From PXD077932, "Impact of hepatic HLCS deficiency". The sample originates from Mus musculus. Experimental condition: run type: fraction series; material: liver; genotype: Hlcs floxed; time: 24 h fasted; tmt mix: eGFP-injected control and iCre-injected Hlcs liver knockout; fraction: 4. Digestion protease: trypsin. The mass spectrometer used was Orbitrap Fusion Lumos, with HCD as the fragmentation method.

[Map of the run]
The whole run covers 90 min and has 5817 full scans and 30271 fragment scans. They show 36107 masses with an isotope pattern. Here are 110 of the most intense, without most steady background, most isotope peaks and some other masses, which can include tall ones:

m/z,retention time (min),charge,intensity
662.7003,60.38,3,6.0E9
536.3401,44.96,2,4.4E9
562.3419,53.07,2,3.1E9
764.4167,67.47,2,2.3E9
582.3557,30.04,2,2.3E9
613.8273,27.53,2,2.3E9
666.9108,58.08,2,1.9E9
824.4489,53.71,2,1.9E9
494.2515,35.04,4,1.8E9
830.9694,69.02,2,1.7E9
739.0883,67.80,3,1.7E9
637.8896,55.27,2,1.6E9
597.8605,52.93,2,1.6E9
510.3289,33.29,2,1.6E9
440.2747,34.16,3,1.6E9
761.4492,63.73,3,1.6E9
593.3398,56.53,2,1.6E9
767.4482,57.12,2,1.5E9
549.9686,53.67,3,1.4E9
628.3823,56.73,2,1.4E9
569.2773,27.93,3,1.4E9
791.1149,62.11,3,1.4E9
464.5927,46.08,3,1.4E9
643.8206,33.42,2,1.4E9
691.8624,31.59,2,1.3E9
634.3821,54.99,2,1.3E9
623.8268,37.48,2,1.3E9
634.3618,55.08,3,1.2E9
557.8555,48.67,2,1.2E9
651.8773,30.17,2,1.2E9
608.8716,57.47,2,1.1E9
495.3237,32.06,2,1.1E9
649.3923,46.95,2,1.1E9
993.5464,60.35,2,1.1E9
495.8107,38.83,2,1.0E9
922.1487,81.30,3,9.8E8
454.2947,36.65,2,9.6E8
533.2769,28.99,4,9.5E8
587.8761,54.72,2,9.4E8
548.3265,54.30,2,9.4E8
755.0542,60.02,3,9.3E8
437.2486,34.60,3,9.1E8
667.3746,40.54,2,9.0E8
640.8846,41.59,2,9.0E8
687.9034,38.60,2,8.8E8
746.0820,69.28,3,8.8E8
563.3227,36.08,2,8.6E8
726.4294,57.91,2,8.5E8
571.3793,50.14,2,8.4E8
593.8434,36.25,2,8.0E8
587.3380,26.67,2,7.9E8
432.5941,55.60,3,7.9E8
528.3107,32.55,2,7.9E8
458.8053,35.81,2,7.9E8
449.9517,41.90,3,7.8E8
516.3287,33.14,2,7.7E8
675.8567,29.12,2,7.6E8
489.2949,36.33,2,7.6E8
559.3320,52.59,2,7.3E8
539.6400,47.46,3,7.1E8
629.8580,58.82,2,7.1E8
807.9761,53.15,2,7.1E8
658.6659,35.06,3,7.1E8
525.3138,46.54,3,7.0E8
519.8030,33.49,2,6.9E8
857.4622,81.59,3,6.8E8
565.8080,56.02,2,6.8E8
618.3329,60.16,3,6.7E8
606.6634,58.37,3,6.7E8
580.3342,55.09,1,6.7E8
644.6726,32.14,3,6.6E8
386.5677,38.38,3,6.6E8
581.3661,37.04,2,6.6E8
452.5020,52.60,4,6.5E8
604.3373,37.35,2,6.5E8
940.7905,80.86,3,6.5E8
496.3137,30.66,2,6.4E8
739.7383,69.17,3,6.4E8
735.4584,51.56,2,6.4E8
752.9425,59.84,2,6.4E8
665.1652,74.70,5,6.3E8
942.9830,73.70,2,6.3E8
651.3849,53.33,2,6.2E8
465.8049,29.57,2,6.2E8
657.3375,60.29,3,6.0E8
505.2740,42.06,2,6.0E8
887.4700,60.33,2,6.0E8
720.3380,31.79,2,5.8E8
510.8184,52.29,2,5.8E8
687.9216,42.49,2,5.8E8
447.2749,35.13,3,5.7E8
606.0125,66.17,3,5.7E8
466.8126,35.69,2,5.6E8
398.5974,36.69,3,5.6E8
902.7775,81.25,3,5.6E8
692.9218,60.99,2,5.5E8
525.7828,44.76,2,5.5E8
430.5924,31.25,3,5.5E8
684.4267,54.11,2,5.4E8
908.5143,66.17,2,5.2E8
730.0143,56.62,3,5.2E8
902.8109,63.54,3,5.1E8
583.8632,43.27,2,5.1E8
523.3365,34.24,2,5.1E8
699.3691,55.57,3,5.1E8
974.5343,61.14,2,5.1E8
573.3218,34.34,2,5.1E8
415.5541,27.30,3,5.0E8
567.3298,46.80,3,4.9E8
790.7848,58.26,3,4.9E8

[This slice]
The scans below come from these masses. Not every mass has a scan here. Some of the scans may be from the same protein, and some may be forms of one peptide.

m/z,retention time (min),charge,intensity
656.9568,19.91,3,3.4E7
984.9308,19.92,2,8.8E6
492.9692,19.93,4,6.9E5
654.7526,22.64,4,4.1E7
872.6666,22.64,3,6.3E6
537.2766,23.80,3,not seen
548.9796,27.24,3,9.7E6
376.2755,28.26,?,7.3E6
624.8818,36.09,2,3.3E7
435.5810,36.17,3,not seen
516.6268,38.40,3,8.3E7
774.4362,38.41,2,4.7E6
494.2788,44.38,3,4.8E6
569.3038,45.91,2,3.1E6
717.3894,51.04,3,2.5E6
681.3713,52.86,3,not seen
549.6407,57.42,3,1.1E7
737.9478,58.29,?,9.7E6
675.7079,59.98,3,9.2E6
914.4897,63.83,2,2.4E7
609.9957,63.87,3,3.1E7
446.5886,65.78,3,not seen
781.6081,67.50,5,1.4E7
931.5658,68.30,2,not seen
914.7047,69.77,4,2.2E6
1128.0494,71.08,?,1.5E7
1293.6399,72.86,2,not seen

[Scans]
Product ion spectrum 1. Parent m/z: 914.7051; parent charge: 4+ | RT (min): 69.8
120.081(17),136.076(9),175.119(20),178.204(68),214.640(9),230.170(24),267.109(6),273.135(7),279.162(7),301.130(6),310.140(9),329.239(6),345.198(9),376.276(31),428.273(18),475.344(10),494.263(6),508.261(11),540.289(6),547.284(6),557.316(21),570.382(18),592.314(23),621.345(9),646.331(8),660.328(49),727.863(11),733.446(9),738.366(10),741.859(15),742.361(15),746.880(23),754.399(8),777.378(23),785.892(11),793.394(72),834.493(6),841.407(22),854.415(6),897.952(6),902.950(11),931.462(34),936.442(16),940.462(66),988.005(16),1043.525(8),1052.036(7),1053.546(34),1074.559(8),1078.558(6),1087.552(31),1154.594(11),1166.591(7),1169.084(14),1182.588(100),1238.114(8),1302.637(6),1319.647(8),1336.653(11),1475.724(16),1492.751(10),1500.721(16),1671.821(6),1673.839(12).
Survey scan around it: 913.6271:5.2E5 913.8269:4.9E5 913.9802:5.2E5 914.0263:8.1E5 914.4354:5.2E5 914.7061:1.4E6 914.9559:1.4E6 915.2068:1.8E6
Proposed sequence: [TMT6plex]-DYLGDFIEHYAQLGPSQPPDLAQAQDEPRR
Posterior probability: 99%
Peak annotations:
| m/z | ion |
|---|---|
| 1182.59 | b8 |
| 793.39 | b5 |
| 940.46 | b6 |
| 660.33 | b9++ |
| 931.46 | y17++ |
| 1053.55 | b7 |
| 1087.55 | y20++ |
| 230.17 | cleaved tag |
| 746.88 | y13++ |
| 777.38 | b11++ |
| 592.31 | y10++ |
| 841.41 | b12++ |
| 557.32 | y4 |
| 175.12 | y1 |
| 428.27 | y3 |
| 120.08 | immonium F |
| 1475.72 | y13-NH3 |
| 988.01 | y18++ |
| 741.86 | b10++ |
| 742.36 | b10++ isotope |
| 1169.08 | y21++ |
| 508.26 | b2 |
| 902.95 | y16++ |
| 1154.59 | a8 |
| 738.37 | y13-NH3++ |
| 1492.75 | y13 |
| 621.35 | b3 |
| 136.08 | immonium Y |
| 214.64 | y3++ |
| 345.20 | b1 |
| 310.14 | int(PPD) |
| 1319.65 | b9 |
| 1043.53 | y19-NH3++ |
| 273.14 | int(HY-CO) |
| 279.16 | y4++ |
| 1166.59 | y10-NH3 |
| 1052.04 | y19++ |
| 897.95 | b13++ |
| 301.13 | int(HY) |
| 494.26 | int(PPDLA) |
| 267.11 | int(EH) |
| 540.29 | y4-NH3 |

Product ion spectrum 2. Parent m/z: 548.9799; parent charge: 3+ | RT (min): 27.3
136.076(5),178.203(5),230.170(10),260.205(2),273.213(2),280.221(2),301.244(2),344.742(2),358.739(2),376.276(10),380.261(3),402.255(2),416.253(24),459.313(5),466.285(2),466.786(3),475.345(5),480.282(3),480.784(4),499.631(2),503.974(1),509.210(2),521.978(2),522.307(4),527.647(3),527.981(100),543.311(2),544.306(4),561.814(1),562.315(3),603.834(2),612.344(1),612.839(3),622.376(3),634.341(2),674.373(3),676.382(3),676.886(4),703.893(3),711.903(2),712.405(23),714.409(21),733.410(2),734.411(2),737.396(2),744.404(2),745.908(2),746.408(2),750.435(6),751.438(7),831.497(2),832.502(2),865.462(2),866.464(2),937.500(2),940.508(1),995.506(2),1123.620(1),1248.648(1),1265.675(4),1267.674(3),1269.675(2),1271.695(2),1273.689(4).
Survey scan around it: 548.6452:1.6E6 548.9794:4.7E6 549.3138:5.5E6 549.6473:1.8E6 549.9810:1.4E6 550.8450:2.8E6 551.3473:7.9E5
Proposed sequence: [TMT6plex]-K[TMT6plex]EDQYM[Oxidation]K[TMT6plex]
Posterior probability: 90%
Peak annotations:
| m/z | ion |
|---|---|
| 416.25 | b3++ |
| 230.17 | cleaved tag |
| 376.28 | y1 |
| 750.44 | y4-CH4SO |
| 459.31 | y2-CH4SO |
| 136.08 | immonium Y |
| 527.65 | precursor-CH4SO+++ |
| 480.28 | b4++ |
| 622.38 | y3-CH4SO |
| 832.50 | b3 isotope |
| 831.50 | b3 |
| 358.74 | b2++ |
| 866.46 | y5-CH4SO isotope |
| 865.46 | y5-CH4SO |
| 561.81 | b5++ |

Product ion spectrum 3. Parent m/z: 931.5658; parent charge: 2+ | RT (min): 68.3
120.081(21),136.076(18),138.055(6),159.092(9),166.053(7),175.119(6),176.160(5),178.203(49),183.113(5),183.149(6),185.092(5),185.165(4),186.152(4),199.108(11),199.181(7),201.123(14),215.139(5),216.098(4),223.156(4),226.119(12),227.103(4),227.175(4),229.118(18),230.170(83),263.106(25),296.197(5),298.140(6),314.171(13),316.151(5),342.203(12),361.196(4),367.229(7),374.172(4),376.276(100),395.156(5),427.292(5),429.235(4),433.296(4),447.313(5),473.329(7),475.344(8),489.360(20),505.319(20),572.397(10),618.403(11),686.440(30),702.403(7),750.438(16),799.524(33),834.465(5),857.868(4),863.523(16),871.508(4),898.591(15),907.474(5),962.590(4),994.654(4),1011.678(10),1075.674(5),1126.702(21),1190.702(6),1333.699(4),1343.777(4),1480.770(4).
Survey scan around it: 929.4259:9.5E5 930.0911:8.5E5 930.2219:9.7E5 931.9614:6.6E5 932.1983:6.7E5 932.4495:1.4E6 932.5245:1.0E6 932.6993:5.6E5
Proposed sequence: no confident match

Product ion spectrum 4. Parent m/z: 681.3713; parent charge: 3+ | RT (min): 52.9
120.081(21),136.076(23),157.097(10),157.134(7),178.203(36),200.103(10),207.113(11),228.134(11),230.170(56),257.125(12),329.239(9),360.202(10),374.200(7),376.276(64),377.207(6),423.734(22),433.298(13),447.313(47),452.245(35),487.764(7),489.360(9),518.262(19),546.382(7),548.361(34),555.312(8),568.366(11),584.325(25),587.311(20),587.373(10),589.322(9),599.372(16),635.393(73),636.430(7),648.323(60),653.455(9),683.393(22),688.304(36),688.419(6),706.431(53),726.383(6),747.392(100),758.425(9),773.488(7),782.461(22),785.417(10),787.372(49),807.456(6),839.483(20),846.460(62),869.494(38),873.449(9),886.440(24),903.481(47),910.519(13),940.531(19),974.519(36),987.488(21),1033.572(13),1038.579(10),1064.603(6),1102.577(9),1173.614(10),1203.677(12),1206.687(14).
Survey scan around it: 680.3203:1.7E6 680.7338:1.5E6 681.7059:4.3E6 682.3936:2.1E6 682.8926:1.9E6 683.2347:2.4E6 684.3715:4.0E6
Proposed sequence: [TMT6plex]-M[Oxidation]VGDVVGAQAYASTAK[TMT6plex]
Posterior probability: 99%
Peak annotations:
| m/z | ion |
|---|---|
| 747.39 | b5 |
| 635.39 | y4 |
| 376.28 | y1 |
| 846.46 | b6 |
| 648.32 | b4 |
| 230.17 | cleaved tag |
| 706.43 | y5 |
| 447.31 | y2 |
| 903.48 | b7 |
| 869.49 | y6 |
| 974.52 | b8 |
| 548.36 | y3 |
| 584.33 | b4-CH4SO |
| 136.08 | immonium Y |
| 782.46 | b6-CH4SO |
| 683.39 | b5-CH4SO |
| 839.48 | b7-CH4SO |
| 940.53 | y7 |
| 910.52 | b8-CH4SO |
| 257.13 | int(GAQ) |
| 228.13 | int(VGA) |
| 200.10 | int(AQ) |
| 1173.61 | b10 |
| 157.10 | int(VG) |
| 1038.58 | b9-CH4SO |
| 1102.58 | b9 |
| 377.21 | b1 |
| 688.42 | y5-H2O |

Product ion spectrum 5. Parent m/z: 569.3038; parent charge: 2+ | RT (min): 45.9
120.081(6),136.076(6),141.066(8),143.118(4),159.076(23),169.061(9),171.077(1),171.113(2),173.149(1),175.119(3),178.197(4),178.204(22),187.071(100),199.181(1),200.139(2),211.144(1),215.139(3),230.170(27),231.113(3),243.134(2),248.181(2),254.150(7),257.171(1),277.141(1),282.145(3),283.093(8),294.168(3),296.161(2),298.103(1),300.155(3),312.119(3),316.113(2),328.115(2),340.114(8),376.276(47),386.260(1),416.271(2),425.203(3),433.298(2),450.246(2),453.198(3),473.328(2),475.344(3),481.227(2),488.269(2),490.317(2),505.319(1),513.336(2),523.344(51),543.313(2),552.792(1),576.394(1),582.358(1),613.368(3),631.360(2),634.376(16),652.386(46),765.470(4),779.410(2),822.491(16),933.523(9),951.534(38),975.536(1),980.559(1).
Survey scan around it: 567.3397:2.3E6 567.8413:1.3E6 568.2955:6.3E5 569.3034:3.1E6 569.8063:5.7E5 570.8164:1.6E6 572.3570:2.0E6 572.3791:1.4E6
Proposed sequence: not identified

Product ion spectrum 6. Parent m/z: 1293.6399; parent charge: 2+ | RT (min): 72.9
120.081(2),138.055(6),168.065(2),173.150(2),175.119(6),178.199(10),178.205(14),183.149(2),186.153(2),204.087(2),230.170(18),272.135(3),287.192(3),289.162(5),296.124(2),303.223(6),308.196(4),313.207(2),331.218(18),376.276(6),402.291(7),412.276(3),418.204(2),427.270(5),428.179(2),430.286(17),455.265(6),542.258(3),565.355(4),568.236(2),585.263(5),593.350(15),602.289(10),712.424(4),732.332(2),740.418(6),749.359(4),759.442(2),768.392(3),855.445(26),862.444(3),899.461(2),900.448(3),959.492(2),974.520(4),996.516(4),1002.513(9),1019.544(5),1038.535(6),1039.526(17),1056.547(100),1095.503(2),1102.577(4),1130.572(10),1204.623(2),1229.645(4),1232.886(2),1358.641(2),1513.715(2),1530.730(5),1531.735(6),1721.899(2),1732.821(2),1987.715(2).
Proposed sequence: [TMT6plex]-TVYFDFQVGEDPPLFPSENR
Posterior probability: 99%
Peak annotations:
| m/z | ion |
|---|---|
| 1056.55 | y9 |
| 855.45 | b5 |
| 230.17 | cleaved tag |
| 331.22 | b1 |
| 1039.53 | y9-NH3 |
| 430.29 | b2 |
| 593.35 | b3 |
| 1130.57 | b7 |
| 602.29 | y5 |
| 1002.51 | b6 |
| 402.29 | a2 |
| 1531.74 | b11 isotope |
| 740.42 | b4 |
| 175.12 | y1 |
| 455.27 | int(PPLF) |
| 303.22 | a1 |
| 1038.54 | y9-H2O |
| 289.16 | y2 |
| 585.26 | y5-NH3 |
| 1530.73 | b11 |
| 565.36 | a3 |
| 1102.58 | a7 |
| 308.20 | int(PPL) |
| 749.36 | y6 |
| 974.52 | a6 |
| 1229.65 | b8 |
| 712.42 | a4 |
| 862.44 | y7 |
| 272.14 | y2-NH3 |
| 412.28 | b2-H2O |
| 959.49 | y8 |
| 732.33 | y6-NH3 |
| 428.18 | int(PSEN) |
| 1513.72 | b11-NH3 |
| 120.08 | immonium F |
| 418.20 | y3 |

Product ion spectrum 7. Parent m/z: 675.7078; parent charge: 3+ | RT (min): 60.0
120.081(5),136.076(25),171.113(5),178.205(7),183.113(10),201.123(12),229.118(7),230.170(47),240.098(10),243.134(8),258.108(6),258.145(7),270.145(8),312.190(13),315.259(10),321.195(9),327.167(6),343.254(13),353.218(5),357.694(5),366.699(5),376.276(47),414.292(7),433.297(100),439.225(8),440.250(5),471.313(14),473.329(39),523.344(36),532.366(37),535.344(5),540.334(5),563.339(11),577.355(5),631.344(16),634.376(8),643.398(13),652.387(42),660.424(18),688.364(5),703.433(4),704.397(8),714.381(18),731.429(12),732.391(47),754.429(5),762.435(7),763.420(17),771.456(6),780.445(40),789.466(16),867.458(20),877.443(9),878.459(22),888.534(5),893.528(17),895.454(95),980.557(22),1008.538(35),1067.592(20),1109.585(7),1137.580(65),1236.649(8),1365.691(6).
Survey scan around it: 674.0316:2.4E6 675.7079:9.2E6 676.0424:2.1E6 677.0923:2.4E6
Proposed sequence: [TMT6plex]-LQC[Carbamidomethyl]TYIEVEQVGK[TMT6plex]
Posterior probability: 99%
Peak annotations:
| m/z | ion |
|---|---|
| 433.30 | y2 |
| 895.45 | b5 |
| 1137.58 | b7 |
| 732.39 | b4 |
| 376.28 | y1 |
| 230.17 | cleaved tag |
| 532.37 | y3 |
| 1008.54 | b6 |
| 136.08 | immonium Y |
| 867.46 | a5 |
| 714.38 | b4-H2O |
| 660.42 | y4 |
| 789.47 | y5 |
| 631.34 | b3 |
| 471.31 | b2 |
| 343.25 | b1 |
| 643.40 | y4-NH3 |
| 201.12 | int(EV-CO) |
| 240.10 | int(EQ-H2O) |
| 315.26 | a1 |
| 877.44 | b5-H2O |
| 704.40 | a4 |
| 1236.65 | b8 |
| 243.13 | int(IE) |
| 1109.59 | a7 |
| 229.12 | int(EV) |
| 771.46 | y5-H2O |
| 1365.69 | b9 |
| 258.11 | int(EQ) |
| 888.53 | y6 |

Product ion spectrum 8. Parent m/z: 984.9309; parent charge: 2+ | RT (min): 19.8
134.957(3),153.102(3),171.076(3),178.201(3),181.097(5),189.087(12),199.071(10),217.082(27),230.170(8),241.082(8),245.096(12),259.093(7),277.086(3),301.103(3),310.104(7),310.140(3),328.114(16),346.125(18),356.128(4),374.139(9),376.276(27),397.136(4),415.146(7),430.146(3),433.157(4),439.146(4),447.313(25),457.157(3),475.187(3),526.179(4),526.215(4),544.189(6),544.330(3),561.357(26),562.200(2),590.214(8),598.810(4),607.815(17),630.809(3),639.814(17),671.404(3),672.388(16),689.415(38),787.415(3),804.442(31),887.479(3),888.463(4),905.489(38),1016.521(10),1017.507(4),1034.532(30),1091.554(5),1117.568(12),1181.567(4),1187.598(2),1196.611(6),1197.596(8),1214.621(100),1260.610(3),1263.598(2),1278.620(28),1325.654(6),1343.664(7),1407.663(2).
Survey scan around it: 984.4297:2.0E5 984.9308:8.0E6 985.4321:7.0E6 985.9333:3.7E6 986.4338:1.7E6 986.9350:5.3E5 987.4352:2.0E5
Proposed sequence: SEESEEPM[Oxidation]ETDQNAK[TMT6plex]
Posterior probability: 98%
Peak annotations:
| m/z | ion |
|---|---|
| 1214.62 | y9-CH4SO |
| 689.42 | y4 |
| 905.49 | y6 |
| 804.44 | y5 |
| 1034.53 | y7 |
| 1278.62 | y9 |
| 217.08 | b2 |
| 376.28 | y1 |
| 561.36 | y3 |
| 447.31 | y2 |
| 346.13 | b3 |
| 639.81 | y9++ |
| 607.82 | y9-CH4SO++ |
| 328.11 | b3-H2O |
| 672.39 | y4-NH3 |
| 245.10 | int(PM[Oxidation]) |
| 189.09 | a2 |
| 1117.57 | y8-CH4SO |
| 199.07 | b2-H2O |
| 1016.52 | y7-H2O |
| 374.14 | int(EPM[Oxidation]) |
| 230.17 | cleaved tag |
| 590.21 | int(PM[Oxidation]ETD) |
| 241.08 | int(EE-H2O) |
| 1343.66 | y10-CH4SO |
| 259.09 | int(EE) |
| 415.15 | b4-H2O |
| 544.19 | b5-H2O |
| 1181.57 | y8 |
| 356.13 | int(EPM[Oxidation]-H2O) |
| 888.46 | y6-NH3 |
| 433.16 | b4 |
| 1017.51 | y7-NH3 |
| 787.42 | y5-NH3 |
| 277.09 | int(M[Oxidation]E) |
| 475.19 | int(PM[Oxidation]ET) |
| 630.81 | y9-H2O++ |
| 1260.61 | y9-H2O |
| 544.33 | y3-NH3 |
| 887.48 | y6-H2O |
| 671.40 | y4-H2O |
| 1407.66 | y10 |
| 562.20 | b5 |

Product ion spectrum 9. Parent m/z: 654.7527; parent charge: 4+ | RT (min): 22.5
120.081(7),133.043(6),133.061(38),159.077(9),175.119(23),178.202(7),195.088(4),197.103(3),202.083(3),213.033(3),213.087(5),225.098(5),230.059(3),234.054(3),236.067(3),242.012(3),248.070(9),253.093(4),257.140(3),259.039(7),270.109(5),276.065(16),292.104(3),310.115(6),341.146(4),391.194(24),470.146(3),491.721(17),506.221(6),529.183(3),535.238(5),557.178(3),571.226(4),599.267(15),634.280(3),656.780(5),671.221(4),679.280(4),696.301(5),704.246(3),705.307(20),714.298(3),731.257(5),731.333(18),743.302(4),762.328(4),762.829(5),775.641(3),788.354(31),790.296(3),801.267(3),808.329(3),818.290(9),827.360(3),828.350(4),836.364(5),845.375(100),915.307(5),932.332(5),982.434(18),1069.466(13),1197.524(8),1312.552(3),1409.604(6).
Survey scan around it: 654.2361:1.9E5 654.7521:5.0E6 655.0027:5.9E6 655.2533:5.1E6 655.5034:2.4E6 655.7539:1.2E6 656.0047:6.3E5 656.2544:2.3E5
Proposed sequence: DC[Carbamidomethyl]NSC[Carbamidomethyl]GDHFNPDGASHGGPQDTDR
Posterior probability: 99%
Peak annotations:
| m/z | ion |
|---|---|
| 845.38 | y8 |
| 788.35 | y7 |
| 391.19 | y3 |
| 175.12 | y1 |
| 705.31 | y14++ |
| 982.43 | y9 |
| 731.33 | y6 |
| 491.72 | y9++ |
| 276.07 | b2 |
| 599.27 | y12++ |
| 1069.47 | y10 |
| 159.08 | int(AS) |
| 248.07 | a2 |
| 1197.52 | y12 |
| 120.08 | immonium F |
| 133.04 | immonium C(cam) |
| 506.22 | y4 |
| 1409.60 | y14 |
| 310.12 | int(GDH) |
| 762.83 | y15++ isotope |
| 225.10 | int(SH) |
| 270.11 | int(PDG) |
| 656.78 | y13++ |
| 213.09 | int(PD) |
| 696.30 | y14-H2O++ |
| 535.24 | y10++ |
| 341.15 | int(PQD) |
| 828.35 | y8-NH3 |
| 195.09 | int(HG) |
| 762.33 | y15++ |
| 253.09 | int(DH) |
| 827.36 | y8-H2O |
| 634.28 | y5 |
| 197.10 | int(SH-CO) |
| 1312.55 | y13 |
| 202.08 | int(NS) |
| 470.15 | int(C[Carbamidomethyl]GDH) |

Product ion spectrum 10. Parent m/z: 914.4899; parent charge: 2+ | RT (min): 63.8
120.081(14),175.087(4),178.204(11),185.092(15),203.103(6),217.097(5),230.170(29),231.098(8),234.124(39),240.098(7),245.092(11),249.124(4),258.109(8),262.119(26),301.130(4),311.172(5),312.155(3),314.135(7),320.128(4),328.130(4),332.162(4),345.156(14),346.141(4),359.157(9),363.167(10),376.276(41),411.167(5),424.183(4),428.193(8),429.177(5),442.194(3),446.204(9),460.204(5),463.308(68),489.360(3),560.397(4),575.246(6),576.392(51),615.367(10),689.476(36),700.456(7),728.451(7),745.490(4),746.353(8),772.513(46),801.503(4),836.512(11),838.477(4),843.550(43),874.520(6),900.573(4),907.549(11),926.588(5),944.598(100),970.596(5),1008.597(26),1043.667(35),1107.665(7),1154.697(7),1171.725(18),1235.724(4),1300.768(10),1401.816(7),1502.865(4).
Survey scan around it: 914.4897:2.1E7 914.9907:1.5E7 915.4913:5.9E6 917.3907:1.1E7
Proposed sequence: NFTTEQVTAM[Oxidation]LLSK[TMT6plex]
Posterior probability: 99%
Peak annotations:
| m/z | ion |
|---|---|
| 944.60 | y7-CH4SO |
| 463.31 | y2 |
| 576.39 | y3 |
| 772.51 | y5-CH4SO |
| 843.55 | y6-CH4SO |
| 376.28 | y1 |
| 234.12 | a2 |
| 689.48 | y4 |
| 1043.67 | y8-CH4SO |
| 230.17 | cleaved tag |
| 262.12 | b2 |
| 1008.60 | y7 |
| 1171.73 | y9-CH4SO |
| 185.09 | int(TT-H2O) |
| 120.08 | immonium F |
| 345.16 | b3-H2O |
| 245.09 | b2-NH3 |
| 907.55 | y6 |
| 836.51 | y5 |
| 1300.77 | y10-CH4SO |
| 363.17 | b3 |
| 446.20 | b4-H2O |
| 359.16 | int(TEQ) |
| 231.10 | int(TE) |
| 258.11 | int(EQ) |
| 1401.82 | y11-CH4SO |
| 1107.67 | y8 |
| 240.10 | int(EQ-H2O) |
| 575.25 | b5-H2O |
| 203.10 | int(TT) |
| 460.20 | int(TTEQ) |
| 1235.72 | y9 |
| 346.14 | b3-NH3 |
| 1502.87 | y12-CH4SO |
| 320.13 | int(TAM[Oxidation]) |
| 332.16 | int(AM[Oxidation]L) |
| 249.12 | int(FT) |

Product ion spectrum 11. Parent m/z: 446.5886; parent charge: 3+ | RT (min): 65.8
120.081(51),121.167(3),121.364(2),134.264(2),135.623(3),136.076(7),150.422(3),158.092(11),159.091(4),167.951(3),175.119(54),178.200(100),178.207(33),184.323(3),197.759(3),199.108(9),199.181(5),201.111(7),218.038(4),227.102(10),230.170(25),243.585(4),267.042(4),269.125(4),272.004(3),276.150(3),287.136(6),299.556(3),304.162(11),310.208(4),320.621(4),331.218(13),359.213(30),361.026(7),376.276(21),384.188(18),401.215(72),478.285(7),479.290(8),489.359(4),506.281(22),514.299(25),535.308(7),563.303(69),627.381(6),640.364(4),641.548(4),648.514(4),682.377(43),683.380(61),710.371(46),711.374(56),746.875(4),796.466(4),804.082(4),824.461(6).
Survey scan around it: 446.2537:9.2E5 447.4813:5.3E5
Proposed sequence: [TMT6plex]-EFGFIIPER isolated at M+1
Posterior probability: 99%
Peak annotations:
| m/z | ion |
|---|---|
| 401.22 | y3 |
| 563.30 | b3 |
| 683.38 | a4 isotope |
| 711.37 | b4 isotope |
| 175.12 | y1 |
| 120.08 | immonium F |
| 710.37 | b4 |
| 682.38 | a4 |
| 359.21 | b1 |
| 514.30 | y4 |
| 230.17 | cleaved tag |
| 506.28 | b2 |
| 384.19 | y3-NH3 |
| 331.22 | a1 |
| 158.09 | y1-NH3 |
| 304.16 | y2 |
| 227.10 | int(PE) |
| 199.11 | int(PE-CO) |
| 535.31 | a3 |
| 201.11 | y3++ |
| 478.29 | a2 |
| 627.38 | y5 |
| 287.14 | y2-NH3 |

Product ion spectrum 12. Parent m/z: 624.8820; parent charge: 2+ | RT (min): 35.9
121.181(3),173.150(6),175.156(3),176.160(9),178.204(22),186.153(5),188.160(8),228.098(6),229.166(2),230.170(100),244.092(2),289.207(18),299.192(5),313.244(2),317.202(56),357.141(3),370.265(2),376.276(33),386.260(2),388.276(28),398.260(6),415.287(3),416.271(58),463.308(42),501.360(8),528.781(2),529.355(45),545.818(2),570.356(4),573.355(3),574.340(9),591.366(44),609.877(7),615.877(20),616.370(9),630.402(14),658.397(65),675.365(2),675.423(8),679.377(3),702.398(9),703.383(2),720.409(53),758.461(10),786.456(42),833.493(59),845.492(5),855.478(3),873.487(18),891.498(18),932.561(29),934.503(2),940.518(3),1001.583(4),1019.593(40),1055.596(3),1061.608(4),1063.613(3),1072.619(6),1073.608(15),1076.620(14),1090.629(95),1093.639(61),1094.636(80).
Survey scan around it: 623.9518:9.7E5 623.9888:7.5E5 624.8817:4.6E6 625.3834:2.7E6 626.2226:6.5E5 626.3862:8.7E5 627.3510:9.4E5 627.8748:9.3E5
Proposed sequence: [TMT6plex]-SVLEQSK[TMT6plex]
Posterior probability: 99%
Peak annotations:
| m/z | ion |
|---|---|
| 230.17 | cleaved tag |
| 658.40 | b4 |
| 833.49 | y5 |
| 416.27 | b2 |
| 317.20 | b1 |
| 720.41 | y4 |
| 529.36 | b3 |
| 591.37 | y3 |
| 463.31 | y2 |
| 786.46 | b5 |
| 376.28 | y1 |
| 932.56 | y6 |
| 388.28 | a2 |
| 615.88 | precursor-H2O++ |
| 873.49 | b6 |
| 289.21 | a1 |
| 630.40 | a4 |
| 758.46 | a5 |
| 574.34 | y3-NH3 |
| 616.37 | precursor-NH3++ |
| 702.40 | y4-H2O |
| 501.36 | a3 |
| 398.26 | b2-H2O |
| 845.49 | a6 |
| 855.48 | b6-H2O |
| 573.36 | y3-H2O |
| 703.38 | y4-NH3 |

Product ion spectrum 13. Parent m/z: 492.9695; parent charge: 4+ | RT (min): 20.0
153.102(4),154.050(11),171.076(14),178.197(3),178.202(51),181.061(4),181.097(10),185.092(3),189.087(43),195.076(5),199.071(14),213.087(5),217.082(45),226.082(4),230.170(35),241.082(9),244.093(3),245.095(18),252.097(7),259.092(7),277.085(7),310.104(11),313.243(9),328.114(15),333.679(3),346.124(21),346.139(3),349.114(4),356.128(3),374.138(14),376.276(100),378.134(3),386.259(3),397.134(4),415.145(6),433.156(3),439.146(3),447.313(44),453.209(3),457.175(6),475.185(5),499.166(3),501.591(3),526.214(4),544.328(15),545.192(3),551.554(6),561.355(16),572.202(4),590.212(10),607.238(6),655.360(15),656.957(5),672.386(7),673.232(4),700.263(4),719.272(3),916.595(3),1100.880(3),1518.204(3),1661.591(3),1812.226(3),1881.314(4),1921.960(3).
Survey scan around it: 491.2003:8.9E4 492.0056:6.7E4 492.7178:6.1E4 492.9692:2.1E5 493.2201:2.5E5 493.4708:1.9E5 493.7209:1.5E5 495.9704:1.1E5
The same neutral mass as scan 8, at another charge and at about the same time. Shared peaks include that scan's b2, b3, b4, y1, y2 and y3.
Proposed sequence: SEESEEPM[Oxidation]ETDQNAK[TMT6plex]
Posterior probability: 85%
Peak annotations:
| m/z | ion |
|---|---|
| 376.28 | y1 |
| 217.08 | b2 |
| 447.31 | y2 |
| 189.09 | a2 |
| 230.17 | cleaved tag |
| 346.12 | b3 |
| 245.10 | int(PM[Oxidation]) |
| 561.36 | y3 |
| 328.11 | b3-H2O |
| 544.33 | y3-NH3 |
| 199.07 | b2-H2O |
| 374.14 | int(EPM[Oxidation]) |
| 590.21 | int(PM[Oxidation]ETD) |
| 241.08 | int(EE-H2O) |
| 277.09 | int(M[Oxidation]E) |
| 259.09 | int(EE) |
| 672.39 | y4-NH3 |
| 415.15 | b4-H2O |
| 475.19 | int(PM[Oxidation]ET) |
| 656.96 | precursor+++ |
| 673.23 | b6-H2O |
| 356.13 | int(EPM[Oxidation]-H2O) |
| 433.16 | b4 |
| 378.13 | int(M[Oxidation]ET) |
| 244.09 | int(DQ) |

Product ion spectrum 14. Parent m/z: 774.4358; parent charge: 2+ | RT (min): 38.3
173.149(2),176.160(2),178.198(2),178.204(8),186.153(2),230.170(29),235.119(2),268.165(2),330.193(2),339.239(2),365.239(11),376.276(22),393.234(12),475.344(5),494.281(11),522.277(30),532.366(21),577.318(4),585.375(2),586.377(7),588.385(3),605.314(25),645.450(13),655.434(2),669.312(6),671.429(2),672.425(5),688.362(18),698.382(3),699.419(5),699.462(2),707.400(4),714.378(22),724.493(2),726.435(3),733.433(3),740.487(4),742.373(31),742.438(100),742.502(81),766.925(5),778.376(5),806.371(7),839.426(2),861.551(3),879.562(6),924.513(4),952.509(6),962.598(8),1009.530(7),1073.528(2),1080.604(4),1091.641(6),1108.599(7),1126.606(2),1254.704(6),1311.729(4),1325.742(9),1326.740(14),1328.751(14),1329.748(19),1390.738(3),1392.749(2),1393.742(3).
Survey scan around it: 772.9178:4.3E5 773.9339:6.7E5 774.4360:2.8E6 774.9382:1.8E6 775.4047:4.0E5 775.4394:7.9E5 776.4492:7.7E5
Proposed sequence: [TMT6plex]-YEM[Oxidation]HPLGVK[TMT6plex]
Posterior probability: 99%
Peak annotations:
| m/z | ion |
|---|---|
| 742.44 | precursor-CH4SO++ |
| 742.50 | y5 |
| 742.37 | b4-CH4SO |
| 522.28 | b2 |
| 230.17 | cleaved tag |
| 605.31 | b3-CH4SO |
| 376.28 | y1 |
| 532.37 | y3 |
| 645.45 | y4 |
| 393.23 | b1 |
| 365.24 | a1 |
| 494.28 | a2 |
| 962.60 | y7-CH4SO |
| 806.37 | b4 |
| 1108.60 | b8-CH4SO |
| 1009.53 | b7-CH4SO |
| 879.56 | y6 |
| 669.31 | b3 |
| 952.51 | b6-CH4SO |
| 1091.64 | y8-CH4SO |
| 475.34 | y2 |
| 778.38 | a4 |
| 839.43 | b5-CH4SO |
| 1073.53 | b7 |
| 268.17 | int(PLG) |

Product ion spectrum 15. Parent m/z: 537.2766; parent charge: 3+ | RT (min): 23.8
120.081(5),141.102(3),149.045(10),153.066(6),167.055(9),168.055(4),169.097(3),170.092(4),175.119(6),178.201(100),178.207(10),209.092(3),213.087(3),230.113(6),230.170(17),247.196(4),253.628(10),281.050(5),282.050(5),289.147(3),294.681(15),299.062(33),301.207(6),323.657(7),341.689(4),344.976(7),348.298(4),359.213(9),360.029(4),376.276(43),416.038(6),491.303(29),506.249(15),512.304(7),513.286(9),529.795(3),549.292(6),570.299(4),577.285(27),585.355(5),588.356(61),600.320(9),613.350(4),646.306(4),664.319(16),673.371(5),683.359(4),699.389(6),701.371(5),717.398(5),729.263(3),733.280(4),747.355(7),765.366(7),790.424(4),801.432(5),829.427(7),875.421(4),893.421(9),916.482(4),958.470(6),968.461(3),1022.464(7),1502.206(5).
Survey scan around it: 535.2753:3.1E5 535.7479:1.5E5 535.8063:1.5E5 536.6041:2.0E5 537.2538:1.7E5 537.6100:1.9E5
Proposed sequence: [TMT6plex]-EM[Oxidation]ASTQEPDK[TMT6plex]
Posterior probability: 99%
Peak annotations:
| m/z | ion |
|---|---|
| 588.36 | y3 |
| 376.28 | y1 |
| 491.30 | y2 |
| 577.29 | b3 |
| 230.17 | cleaved tag |
| 664.32 | b4 |
| 506.25 | b2 |
| 294.68 | y3++ |
| 893.42 | b6 |
| 513.29 | b3-CH4SO |
| 359.21 | b1 |
| 600.32 | b4-CH4SO |
| 747.36 | b5-H2O |
| 765.37 | b5 |
| 1022.46 | b7 |
| 829.43 | b6-CH4SO |
| 549.29 | a3 |
| 699.39 | y4-H2O |
| 958.47 | b7-CH4SO |
| 230.11 | int(TQ) |
| 701.37 | b5-CH4SO |
| 717.40 | y4 |
| 646.31 | b4-H2O |
| 875.42 | b6-H2O |
| 213.09 | int(PD) |

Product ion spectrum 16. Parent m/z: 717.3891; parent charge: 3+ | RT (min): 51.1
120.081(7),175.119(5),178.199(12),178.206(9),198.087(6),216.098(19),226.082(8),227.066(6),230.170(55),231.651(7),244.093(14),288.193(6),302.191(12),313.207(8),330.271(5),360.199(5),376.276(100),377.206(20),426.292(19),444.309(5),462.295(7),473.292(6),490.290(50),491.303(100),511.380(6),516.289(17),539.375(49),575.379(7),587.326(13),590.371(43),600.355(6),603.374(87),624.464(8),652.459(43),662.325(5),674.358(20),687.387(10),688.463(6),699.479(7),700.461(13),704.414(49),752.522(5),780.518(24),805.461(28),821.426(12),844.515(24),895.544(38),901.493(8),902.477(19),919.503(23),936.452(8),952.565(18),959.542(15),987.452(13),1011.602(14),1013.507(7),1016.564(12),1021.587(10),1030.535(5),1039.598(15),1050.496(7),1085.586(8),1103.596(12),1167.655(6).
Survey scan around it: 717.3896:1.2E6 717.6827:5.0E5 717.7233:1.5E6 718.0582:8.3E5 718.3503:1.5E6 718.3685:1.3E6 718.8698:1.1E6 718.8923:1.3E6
Proposed sequence: [TMT6plex]-M[Oxidation]ILIQDGSQNTNVDK[TMT6plex]
Posterior probability: 99%
Peak annotations:
| m/z | ion |
|---|---|
| 491.30 | y2 |
| 376.28 | y1 |
| 603.37 | b3 |
| 230.17 | cleaved tag |
| 490.29 | b2 |
| 704.41 | y4 |
| 539.38 | b3-CH4SO |
| 590.37 | y3 |
| 652.46 | b4-CH4SO |
| 895.54 | b6-CH4SO |
| 805.46 | y5 |
| 844.52 | b5 |
| 780.52 | b5-CH4SO |
| 919.50 | y6 |
| 377.21 | b1 |
| 426.29 | b2-CH4SO |
| 216.10 | int(SQ) |
| 902.48 | y6-NH3 |
| 952.57 | b7-CH4SO |
| 959.54 | b6 |
| 1039.60 | b8-CH4SO |
| 244.09 | int(QD) |
| 1103.60 | b8 |
| 1016.56 | b7 |
| 687.39 | y4-NH3 |
| 1085.59 | b8-H2O |
| 901.49 | y6-H2O |
| 462.30 | a2 |
| 575.38 | a3 |
| 198.09 | int(SQ-H2O) |
| 473.29 | y2-H2O |
| 1167.66 | b9-CH4SO |
| 1030.54 | y7-NH3 |

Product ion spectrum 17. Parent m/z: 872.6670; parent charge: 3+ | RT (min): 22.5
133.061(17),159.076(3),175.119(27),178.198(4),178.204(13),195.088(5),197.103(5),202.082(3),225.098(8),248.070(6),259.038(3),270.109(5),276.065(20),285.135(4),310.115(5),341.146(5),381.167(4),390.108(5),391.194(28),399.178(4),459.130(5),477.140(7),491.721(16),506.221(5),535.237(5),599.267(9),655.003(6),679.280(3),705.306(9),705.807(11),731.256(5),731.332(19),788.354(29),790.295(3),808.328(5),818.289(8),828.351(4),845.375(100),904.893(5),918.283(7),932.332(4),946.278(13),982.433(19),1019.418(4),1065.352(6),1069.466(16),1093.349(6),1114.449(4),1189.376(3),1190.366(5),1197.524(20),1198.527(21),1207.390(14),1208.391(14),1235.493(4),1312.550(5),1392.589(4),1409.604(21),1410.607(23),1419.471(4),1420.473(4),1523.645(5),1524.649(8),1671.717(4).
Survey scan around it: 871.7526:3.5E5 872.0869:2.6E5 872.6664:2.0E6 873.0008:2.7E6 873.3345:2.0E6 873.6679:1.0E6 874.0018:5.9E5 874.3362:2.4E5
Same neutral mass as scan 9, in a different charge state and at about the same time. The peaks in common include that scan's y9++, y10, y10++, y12, y12++, y13, y14 and y14++.
Proposed sequence: DC[Carbamidomethyl]NSC[Carbamidomethyl]GDHFNPDGASHGGPQDTDR
Posterior probability: 99%
Peak annotations:
| m/z | ion |
|---|---|
| 845.38 | y8 |
| 788.35 | y7 |
| 391.19 | y3 |
| 175.12 | y1 |
| 1410.61 | y14 isotope |
| 1198.53 | y12 isotope |
| 1409.60 | y14 |
| 1197.52 | y12 |
| 276.07 | b2 |
| 731.33 | y6 |
| 982.43 | y9 |
| 491.72 | y9++ |
| 1069.47 | y10 |
| 1208.39 | b10 isotope |
| 1207.39 | b10 |
| 946.28 | b8 |
| 705.81 | y14++ isotope |
| 705.31 | y14++ |
| 599.27 | y12++ |
| 225.10 | int(SH) |
| 1524.65 | y15 isotope |
| 918.28 | a8 |
| 477.14 | b4 |
| 1093.35 | b9 |
| 248.07 | a2 |
| 1065.35 | a9 |
| 1523.65 | y15 |
| 506.22 | y4 |
| 1190.37 | b10-NH3 |
| 535.24 | y10++ |
| 310.12 | int(GDH) |
| 1312.55 | y13 |
| 390.11 | b3 |
| 270.11 | int(PDG) |
| 341.15 | int(PQD) |
| 197.10 | int(SH-CO) |
| 195.09 | int(HG) |
| 459.13 | b4-H2O |
| 285.14 | int(HF) |
| 828.35 | y8-NH3 |
| 399.18 | int(HFN) |
| 1420.47 | b12 isotope |
| 1392.59 | y14-NH3 |
| 1419.47 | b12 |
| 159.08 | int(AS) |
| 1189.38 | b10-H2O |
| 202.08 | int(NS) |

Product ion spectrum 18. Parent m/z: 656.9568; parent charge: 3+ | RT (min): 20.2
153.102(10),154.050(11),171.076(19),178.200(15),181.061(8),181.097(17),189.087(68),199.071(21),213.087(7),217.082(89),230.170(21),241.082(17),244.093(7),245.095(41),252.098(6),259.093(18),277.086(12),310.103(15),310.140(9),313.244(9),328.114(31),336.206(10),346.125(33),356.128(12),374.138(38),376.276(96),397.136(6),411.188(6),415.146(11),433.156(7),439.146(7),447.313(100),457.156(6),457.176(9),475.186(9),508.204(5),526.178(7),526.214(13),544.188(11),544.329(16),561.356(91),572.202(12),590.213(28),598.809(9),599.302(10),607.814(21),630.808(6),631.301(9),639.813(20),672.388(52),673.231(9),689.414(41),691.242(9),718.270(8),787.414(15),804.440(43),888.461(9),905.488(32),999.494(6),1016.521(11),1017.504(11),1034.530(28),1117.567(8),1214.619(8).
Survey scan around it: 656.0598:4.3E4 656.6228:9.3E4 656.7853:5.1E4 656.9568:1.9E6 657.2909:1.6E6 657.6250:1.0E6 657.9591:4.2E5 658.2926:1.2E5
Same neutral mass as scan 13, at another charge and at about the same time. Shared peaks include scan 13's b2, b3, b4, y1, y2 and y3.
Proposed sequence: SEESEEPM[Oxidation]ETDQNAK[TMT6plex]
Posterior probability: 95%
Also possible: SEESEEP[Oxidation]METDQNAK[TMT6plex], 5%
Peak annotations (top candidate):
| m/z | ion |
|---|---|
| 447.31 | y2 |
| 376.28 | y1 |
| 561.36 | y3 |
| 217.08 | b2 |
| 189.09 | a2 |
| 672.39 | y4-NH3 |
| 804.44 | y5 |
| 245.10 | int(PM[Oxidation]) |
| 689.41 | y4 |
| 374.14 | int(EPM[Oxidation]) |
| 346.13 | b3 |
| 905.49 | y6 |
| 328.11 | b3-H2O |
| 590.21 | int(PM[Oxidation]ETD) |
| 1034.53 | y7 |
| 607.81 | y9-CH4SO++ |
| 199.07 | b2-H2O |
| 230.17 | cleaved tag |
| 639.81 | y9++ |
| 259.09 | int(EE) |
| 241.08 | int(EE-H2O) |
| 544.33 | y3-NH3 |
| 787.41 | y5-NH3 |
| 356.13 | int(EPM[Oxidation]-H2O) |
| 277.09 | int(M[Oxidation]E) |
| 544.19 | b5-H2O |
| 415.15 | b4-H2O |
| 1016.52 | y7-H2O |
| 1017.50 | y7-NH3 |
| 475.19 | int(PM[Oxidation]ET) |
| 631.30 | y9-NH3++ |
| 888.46 | y6-NH3 |
| 691.24 | b6 |
| 673.23 | b6-H2O |
| 1117.57 | y8-CH4SO |
| 1214.62 | y9-CH4SO |
| 718.27 | int(PM[Oxidation]ETDQ) |
| 433.16 | b4 |
| 244.09 | int(DQ) |
| 630.81 | y9-H2O++ |

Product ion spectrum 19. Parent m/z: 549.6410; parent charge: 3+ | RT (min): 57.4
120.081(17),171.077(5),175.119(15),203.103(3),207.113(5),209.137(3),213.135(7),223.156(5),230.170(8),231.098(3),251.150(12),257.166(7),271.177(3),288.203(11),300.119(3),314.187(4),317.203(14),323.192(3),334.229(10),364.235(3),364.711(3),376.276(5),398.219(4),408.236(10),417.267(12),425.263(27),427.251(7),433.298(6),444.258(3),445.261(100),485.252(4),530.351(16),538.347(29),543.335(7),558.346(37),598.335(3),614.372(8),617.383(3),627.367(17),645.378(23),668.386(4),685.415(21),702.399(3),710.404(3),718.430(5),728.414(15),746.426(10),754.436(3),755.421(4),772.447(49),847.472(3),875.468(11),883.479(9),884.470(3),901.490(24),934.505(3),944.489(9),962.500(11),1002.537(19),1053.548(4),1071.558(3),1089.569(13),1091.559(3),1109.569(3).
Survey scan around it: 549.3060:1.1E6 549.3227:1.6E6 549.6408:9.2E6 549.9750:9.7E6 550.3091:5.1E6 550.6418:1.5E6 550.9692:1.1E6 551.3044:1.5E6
Proposed sequence: [TMT6plex]-SQISTESFLHLR
Posterior probability: 99%
Peak annotations:
| m/z | ion |
|---|---|
| 445.26 | b2 |
| 772.45 | y6 |
| 558.35 | b3 |
| 538.35 | y4 |
| 425.26 | y3 |
| 901.49 | y7 |
| 645.38 | b4 |
| 685.42 | y5 |
| 1002.54 | y8 |
| 120.08 | immonium F |
| 627.37 | b4-H2O |
| 530.35 | a3 |
| 175.12 | y1 |
| 728.41 | b5-H2O |
| 317.20 | b1 |
| 1089.57 | y9 |
| 417.27 | a2 |
| 251.15 | int(LH) |
| 875.47 | b6 |
| 288.20 | y2 |
| 962.50 | b7 |
| 746.43 | b5 |
| 408.24 | y3-NH3 |
| 883.48 | y7-H2O |
| 944.49 | b7-H2O |
| 230.17 | cleaved tag |
| 427.25 | b2-H2O |
| 213.14 | y3++ |
| 718.43 | a5 |
| 223.16 | int(LH-CO) |
| 485.25 | int(SFLH) |
| 755.42 | y6-NH3 |
| 398.22 | int(FLH) |
| 668.39 | y5-NH3 |
| 617.38 | a4 |
| 847.47 | a6 |
| 1091.56 | b8-H2O |
| 1109.57 | b8 |
| 231.10 | int(TE) |
| 934.51 | a7 |
| 203.10 | int(TE-CO) |
| 271.18 | y2-NH3 |
| 1071.56 | y9-H2O |
| 754.44 | y6-H2O |
| 364.24 | int(LHL) |
| 884.47 | y7-NH3 |

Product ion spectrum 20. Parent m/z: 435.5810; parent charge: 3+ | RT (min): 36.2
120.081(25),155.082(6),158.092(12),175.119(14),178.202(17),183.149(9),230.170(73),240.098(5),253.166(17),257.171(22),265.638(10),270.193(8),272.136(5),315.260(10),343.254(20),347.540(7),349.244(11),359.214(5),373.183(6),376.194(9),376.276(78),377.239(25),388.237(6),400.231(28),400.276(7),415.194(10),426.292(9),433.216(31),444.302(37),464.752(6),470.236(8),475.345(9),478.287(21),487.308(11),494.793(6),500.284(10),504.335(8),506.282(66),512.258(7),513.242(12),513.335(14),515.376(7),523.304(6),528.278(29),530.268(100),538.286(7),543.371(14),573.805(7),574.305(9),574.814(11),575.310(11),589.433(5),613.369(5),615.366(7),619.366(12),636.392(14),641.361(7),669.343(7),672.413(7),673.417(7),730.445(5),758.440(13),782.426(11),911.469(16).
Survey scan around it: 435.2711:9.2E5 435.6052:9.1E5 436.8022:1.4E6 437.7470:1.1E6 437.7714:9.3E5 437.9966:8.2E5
Proposed sequence: [TMT6plex]-FELRPGSGGR
Posterior probability: 99%
Peak annotations:
| m/z | ion |
|---|---|
| 530.27 | y6 |
| 230.17 | cleaved tag |
| 506.28 | b2 |
| 433.22 | y5 |
| 400.23 | y8++ |
| 377.24 | b1 |
| 120.08 | immonium F |
| 478.29 | a2 |
| 911.47 | y9-NH3 |
| 175.12 | y1 |
| 758.44 | b4-NH3 |
| 158.09 | y1-NH3 |
| 513.24 | y6-NH3 |
| 619.37 | b3 |
| 349.24 | a1 |
| 782.43 | y8-NH3 |
| 265.64 | y6++ |
| 376.19 | y4 |
| 270.19 | int(LR) |
| 512.26 | y6-H2O |
| 669.34 | y7-NH3 |
| 388.24 | b4++ |
| 155.08 | int(PG) |
| 464.75 | y9++ |
| 272.14 | y3-NH3 |

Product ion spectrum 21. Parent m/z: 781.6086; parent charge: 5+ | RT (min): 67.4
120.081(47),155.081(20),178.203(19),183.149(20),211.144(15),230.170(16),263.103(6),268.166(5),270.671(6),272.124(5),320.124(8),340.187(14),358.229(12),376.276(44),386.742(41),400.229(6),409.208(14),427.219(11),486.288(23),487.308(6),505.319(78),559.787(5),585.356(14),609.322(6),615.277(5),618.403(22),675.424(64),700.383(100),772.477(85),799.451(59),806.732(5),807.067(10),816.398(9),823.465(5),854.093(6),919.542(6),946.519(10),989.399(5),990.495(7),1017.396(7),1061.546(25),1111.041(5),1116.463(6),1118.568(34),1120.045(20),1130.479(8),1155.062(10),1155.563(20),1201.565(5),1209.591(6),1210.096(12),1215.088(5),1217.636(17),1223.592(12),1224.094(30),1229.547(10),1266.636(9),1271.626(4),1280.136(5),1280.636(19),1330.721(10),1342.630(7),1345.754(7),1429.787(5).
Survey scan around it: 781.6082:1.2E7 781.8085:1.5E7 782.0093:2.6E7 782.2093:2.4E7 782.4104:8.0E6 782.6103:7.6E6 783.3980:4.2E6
Proposed sequence: [TMT6plex]-QQVDVFDGVLVC[Carbamidomethyl]TGHHTDAHLPLESFPGIEK[TMT6plex]
Posterior probability: 99%
Peak annotations:
| m/z | ion |
|---|---|
| 700.38 | b4 |
| 772.48 | y5 |
| 505.32 | y2 |
| 675.42 | y4 |
| 799.45 | b5 |
| 120.08 | immonium F |
| 376.28 | y1 |
| 386.74 | y5++ |
| 1118.57 | b8 |
| 1224.09 | b20++ isotope |
| 1061.55 | b7 |
| 486.29 | b2 |
| 618.40 | y3 |
| 155.08 | int(PG) |
| 183.15 | int(LP-CO) |
| 1155.56 | b19++ isotope |
| 1217.64 | b9 |
| 230.17 | cleaved tag |
| 211.14 | int(LP) |
| 340.19 | int(PLE) |
| 585.36 | b3 |
| 358.23 | b1 |
| 1223.59 | b20++ |
| 427.22 | int(PLES) |
| 1330.72 | b10 |
| 946.52 | b6 |
| 1155.06 | b19++ |
| 320.12 | int(FDG) |
| 1345.75 | y10 |
| 487.31 | y2-H2O |
| 263.10 | int(FD) |
| 919.54 | y6 |
| 1280.14 | b21++ |
| 1215.09 | b20-NH3++ |
| 268.17 | int(PGI) |
| 1111.04 | b18-NH3++ |
| 1429.79 | b11 |
| 272.12 | int(DGV) |
| 1271.63 | b21-NH3++ |

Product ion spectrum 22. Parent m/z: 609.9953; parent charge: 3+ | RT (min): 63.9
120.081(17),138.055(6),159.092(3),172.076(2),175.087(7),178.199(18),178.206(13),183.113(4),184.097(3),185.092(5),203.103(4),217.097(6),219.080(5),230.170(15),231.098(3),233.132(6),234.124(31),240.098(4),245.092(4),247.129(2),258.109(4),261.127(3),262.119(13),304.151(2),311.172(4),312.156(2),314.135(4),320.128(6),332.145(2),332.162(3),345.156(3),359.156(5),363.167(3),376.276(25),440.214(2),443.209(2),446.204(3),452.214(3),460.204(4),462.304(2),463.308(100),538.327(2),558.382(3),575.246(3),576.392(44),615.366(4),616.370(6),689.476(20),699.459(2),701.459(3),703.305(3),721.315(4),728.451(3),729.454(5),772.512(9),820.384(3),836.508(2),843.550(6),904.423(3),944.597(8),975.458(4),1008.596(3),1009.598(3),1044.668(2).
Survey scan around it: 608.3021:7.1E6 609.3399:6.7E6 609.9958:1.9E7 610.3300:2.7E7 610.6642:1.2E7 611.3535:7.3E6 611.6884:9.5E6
The same neutral mass as scan 10, in a different charge state and at about the same time. Shared peaks include that scan's b2, b3, y1, y2, y3, y4, y5 and y7.
Proposed sequence: NFTTEQVTAM[Oxidation]LLSK[TMT6plex]
Posterior probability: 99%
Peak annotations:
| m/z | ion |
|---|---|
| 463.31 | y2 |
| 576.39 | y3 |
| 234.12 | a2 |
| 376.28 | y1 |
| 689.48 | y4 |
| 120.08 | immonium F |
| 230.17 | cleaved tag |
| 262.12 | b2 |
| 772.51 | y5-CH4SO |
| 944.60 | y7-CH4SO |
| 233.13 | int(M[Oxidation]L-CO) |
| 843.55 | y6-CH4SO |
| 320.13 | int(TAM[Oxidation]) |
| 359.16 | int(TEQ) |
| 185.09 | int(TT-H2O) |
| 219.08 | int(AM[Oxidation]) |
| 258.11 | int(EQ) |
| 245.09 | b2-NH3 |
| 240.10 | int(EQ-H2O) |
| 460.20 | int(TTEQ) |
| 203.10 | int(TT) |
| 314.14 | int(TTE-H2O) |
| 721.32 | b6 |
| 446.20 | b4-H2O |
| 1009.60 | y7 isotope |
| 363.17 | b3 |
| 558.38 | y3-H2O |
| 345.16 | b3-H2O |
| 575.25 | b5-H2O |
| 231.10 | int(TE) |
| 703.31 | b6-H2O |
| 1008.60 | y7 |
| 332.16 | int(AM[Oxidation]L) |
| 261.13 | int(M[Oxidation]L) |
| 820.38 | b7 |
| 332.15 | int(TTE) |
| 836.51 | y5 |

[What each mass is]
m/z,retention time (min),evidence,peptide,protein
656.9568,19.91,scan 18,SEESEEPM[Oxidation]ETDQNAK[TMT6plex] (site uncertain),Hspa4
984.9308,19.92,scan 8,SEESEEPM[Oxidation]ETDQNAK[TMT6plex],Hspa4
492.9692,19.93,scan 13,SEESEEPM[Oxidation]ETDQNAK[TMT6plex],Hspa4
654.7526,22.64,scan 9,DC[Carbamidomethyl]NSC[Carbamidomethyl]GDHFNPDGASHGGPQDTDR,Ccs
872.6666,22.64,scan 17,DC[Carbamidomethyl]NSC[Carbamidomethyl]GDHFNPDGASHGGPQDTDR,Ccs
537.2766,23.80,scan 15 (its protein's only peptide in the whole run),[TMT6plex]-EM[Oxidation]ASTQEPDK[TMT6plex],Mical2 (rests on one peptide)
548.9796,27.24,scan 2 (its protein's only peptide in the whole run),[TMT6plex]-K[TMT6plex]EDQYM[Oxidation]K[TMT6plex],Blvra (rests on one peptide)
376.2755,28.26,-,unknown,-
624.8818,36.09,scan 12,[TMT6plex]-SVLEQSK[TMT6plex],Hspa4
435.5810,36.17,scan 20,[TMT6plex]-FELRPGSGGR,Oplah
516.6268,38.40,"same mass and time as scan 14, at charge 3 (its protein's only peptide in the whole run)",[TMT6plex]-YEM[Oxidation]HPLGVK[TMT6plex],Bdh1 (rests on one peptide)
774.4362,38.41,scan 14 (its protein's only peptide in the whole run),[TMT6plex]-YEM[Oxidation]HPLGVK[TMT6plex],Bdh1 (rests on one peptide)
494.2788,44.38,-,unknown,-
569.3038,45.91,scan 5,unknown,-
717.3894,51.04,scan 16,[TMT6plex]-M[Oxidation]ILIQDGSQNTNVDK[TMT6plex],Khsrp
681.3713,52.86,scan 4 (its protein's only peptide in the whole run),[TMT6plex]-M[Oxidation]VGDVVGAQAYASTAK[TMT6plex],Ifitm2 (rests on one peptide)
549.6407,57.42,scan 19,[TMT6plex]-SQISTESFLHLR,Oplah
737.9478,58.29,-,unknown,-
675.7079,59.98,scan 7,[TMT6plex]-LQC[Carbamidomethyl]TYIEVEQVGK[TMT6plex],Scrn2
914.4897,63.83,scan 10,NFTTEQVTAM[Oxidation]LLSK[TMT6plex],Hspa4
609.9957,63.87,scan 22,NFTTEQVTAM[Oxidation]LLSK[TMT6plex],Hspa4
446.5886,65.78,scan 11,[TMT6plex]-EFGFIIPER isolated at M+1,Oplah
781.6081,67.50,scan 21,[TMT6plex]-QQVDVFDGVLVC[Carbamidomethyl]TGHHTDAHLPLESFPGIEK[TMT6plex],Fmo5
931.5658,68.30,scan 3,unknown,-
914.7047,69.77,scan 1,[TMT6plex]-DYLGDFIEHYAQLGPSQPPDLAQAQDEPRR,Pura
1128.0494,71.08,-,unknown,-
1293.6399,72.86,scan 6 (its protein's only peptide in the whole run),[TMT6plex]-TVYFDFQVGEDPPLFPSENR,Tmed7 (rests on one peptide)

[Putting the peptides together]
- Scans 8, 10, 12, 13, 18 and 22: 3 peptides of Heat shock 70 kDa protein 4 (Hspa4, Q61316). These scans cover residues 111-124, 323-329 and 503-517 of its 841 residues.
- Scans 11, 19 and 20: 3 peptides of 5-oxoprolinase (Oplah, Q8K010). These scans cover residues 570-581, 619-627 and 1162-1171 of its 1288 residues.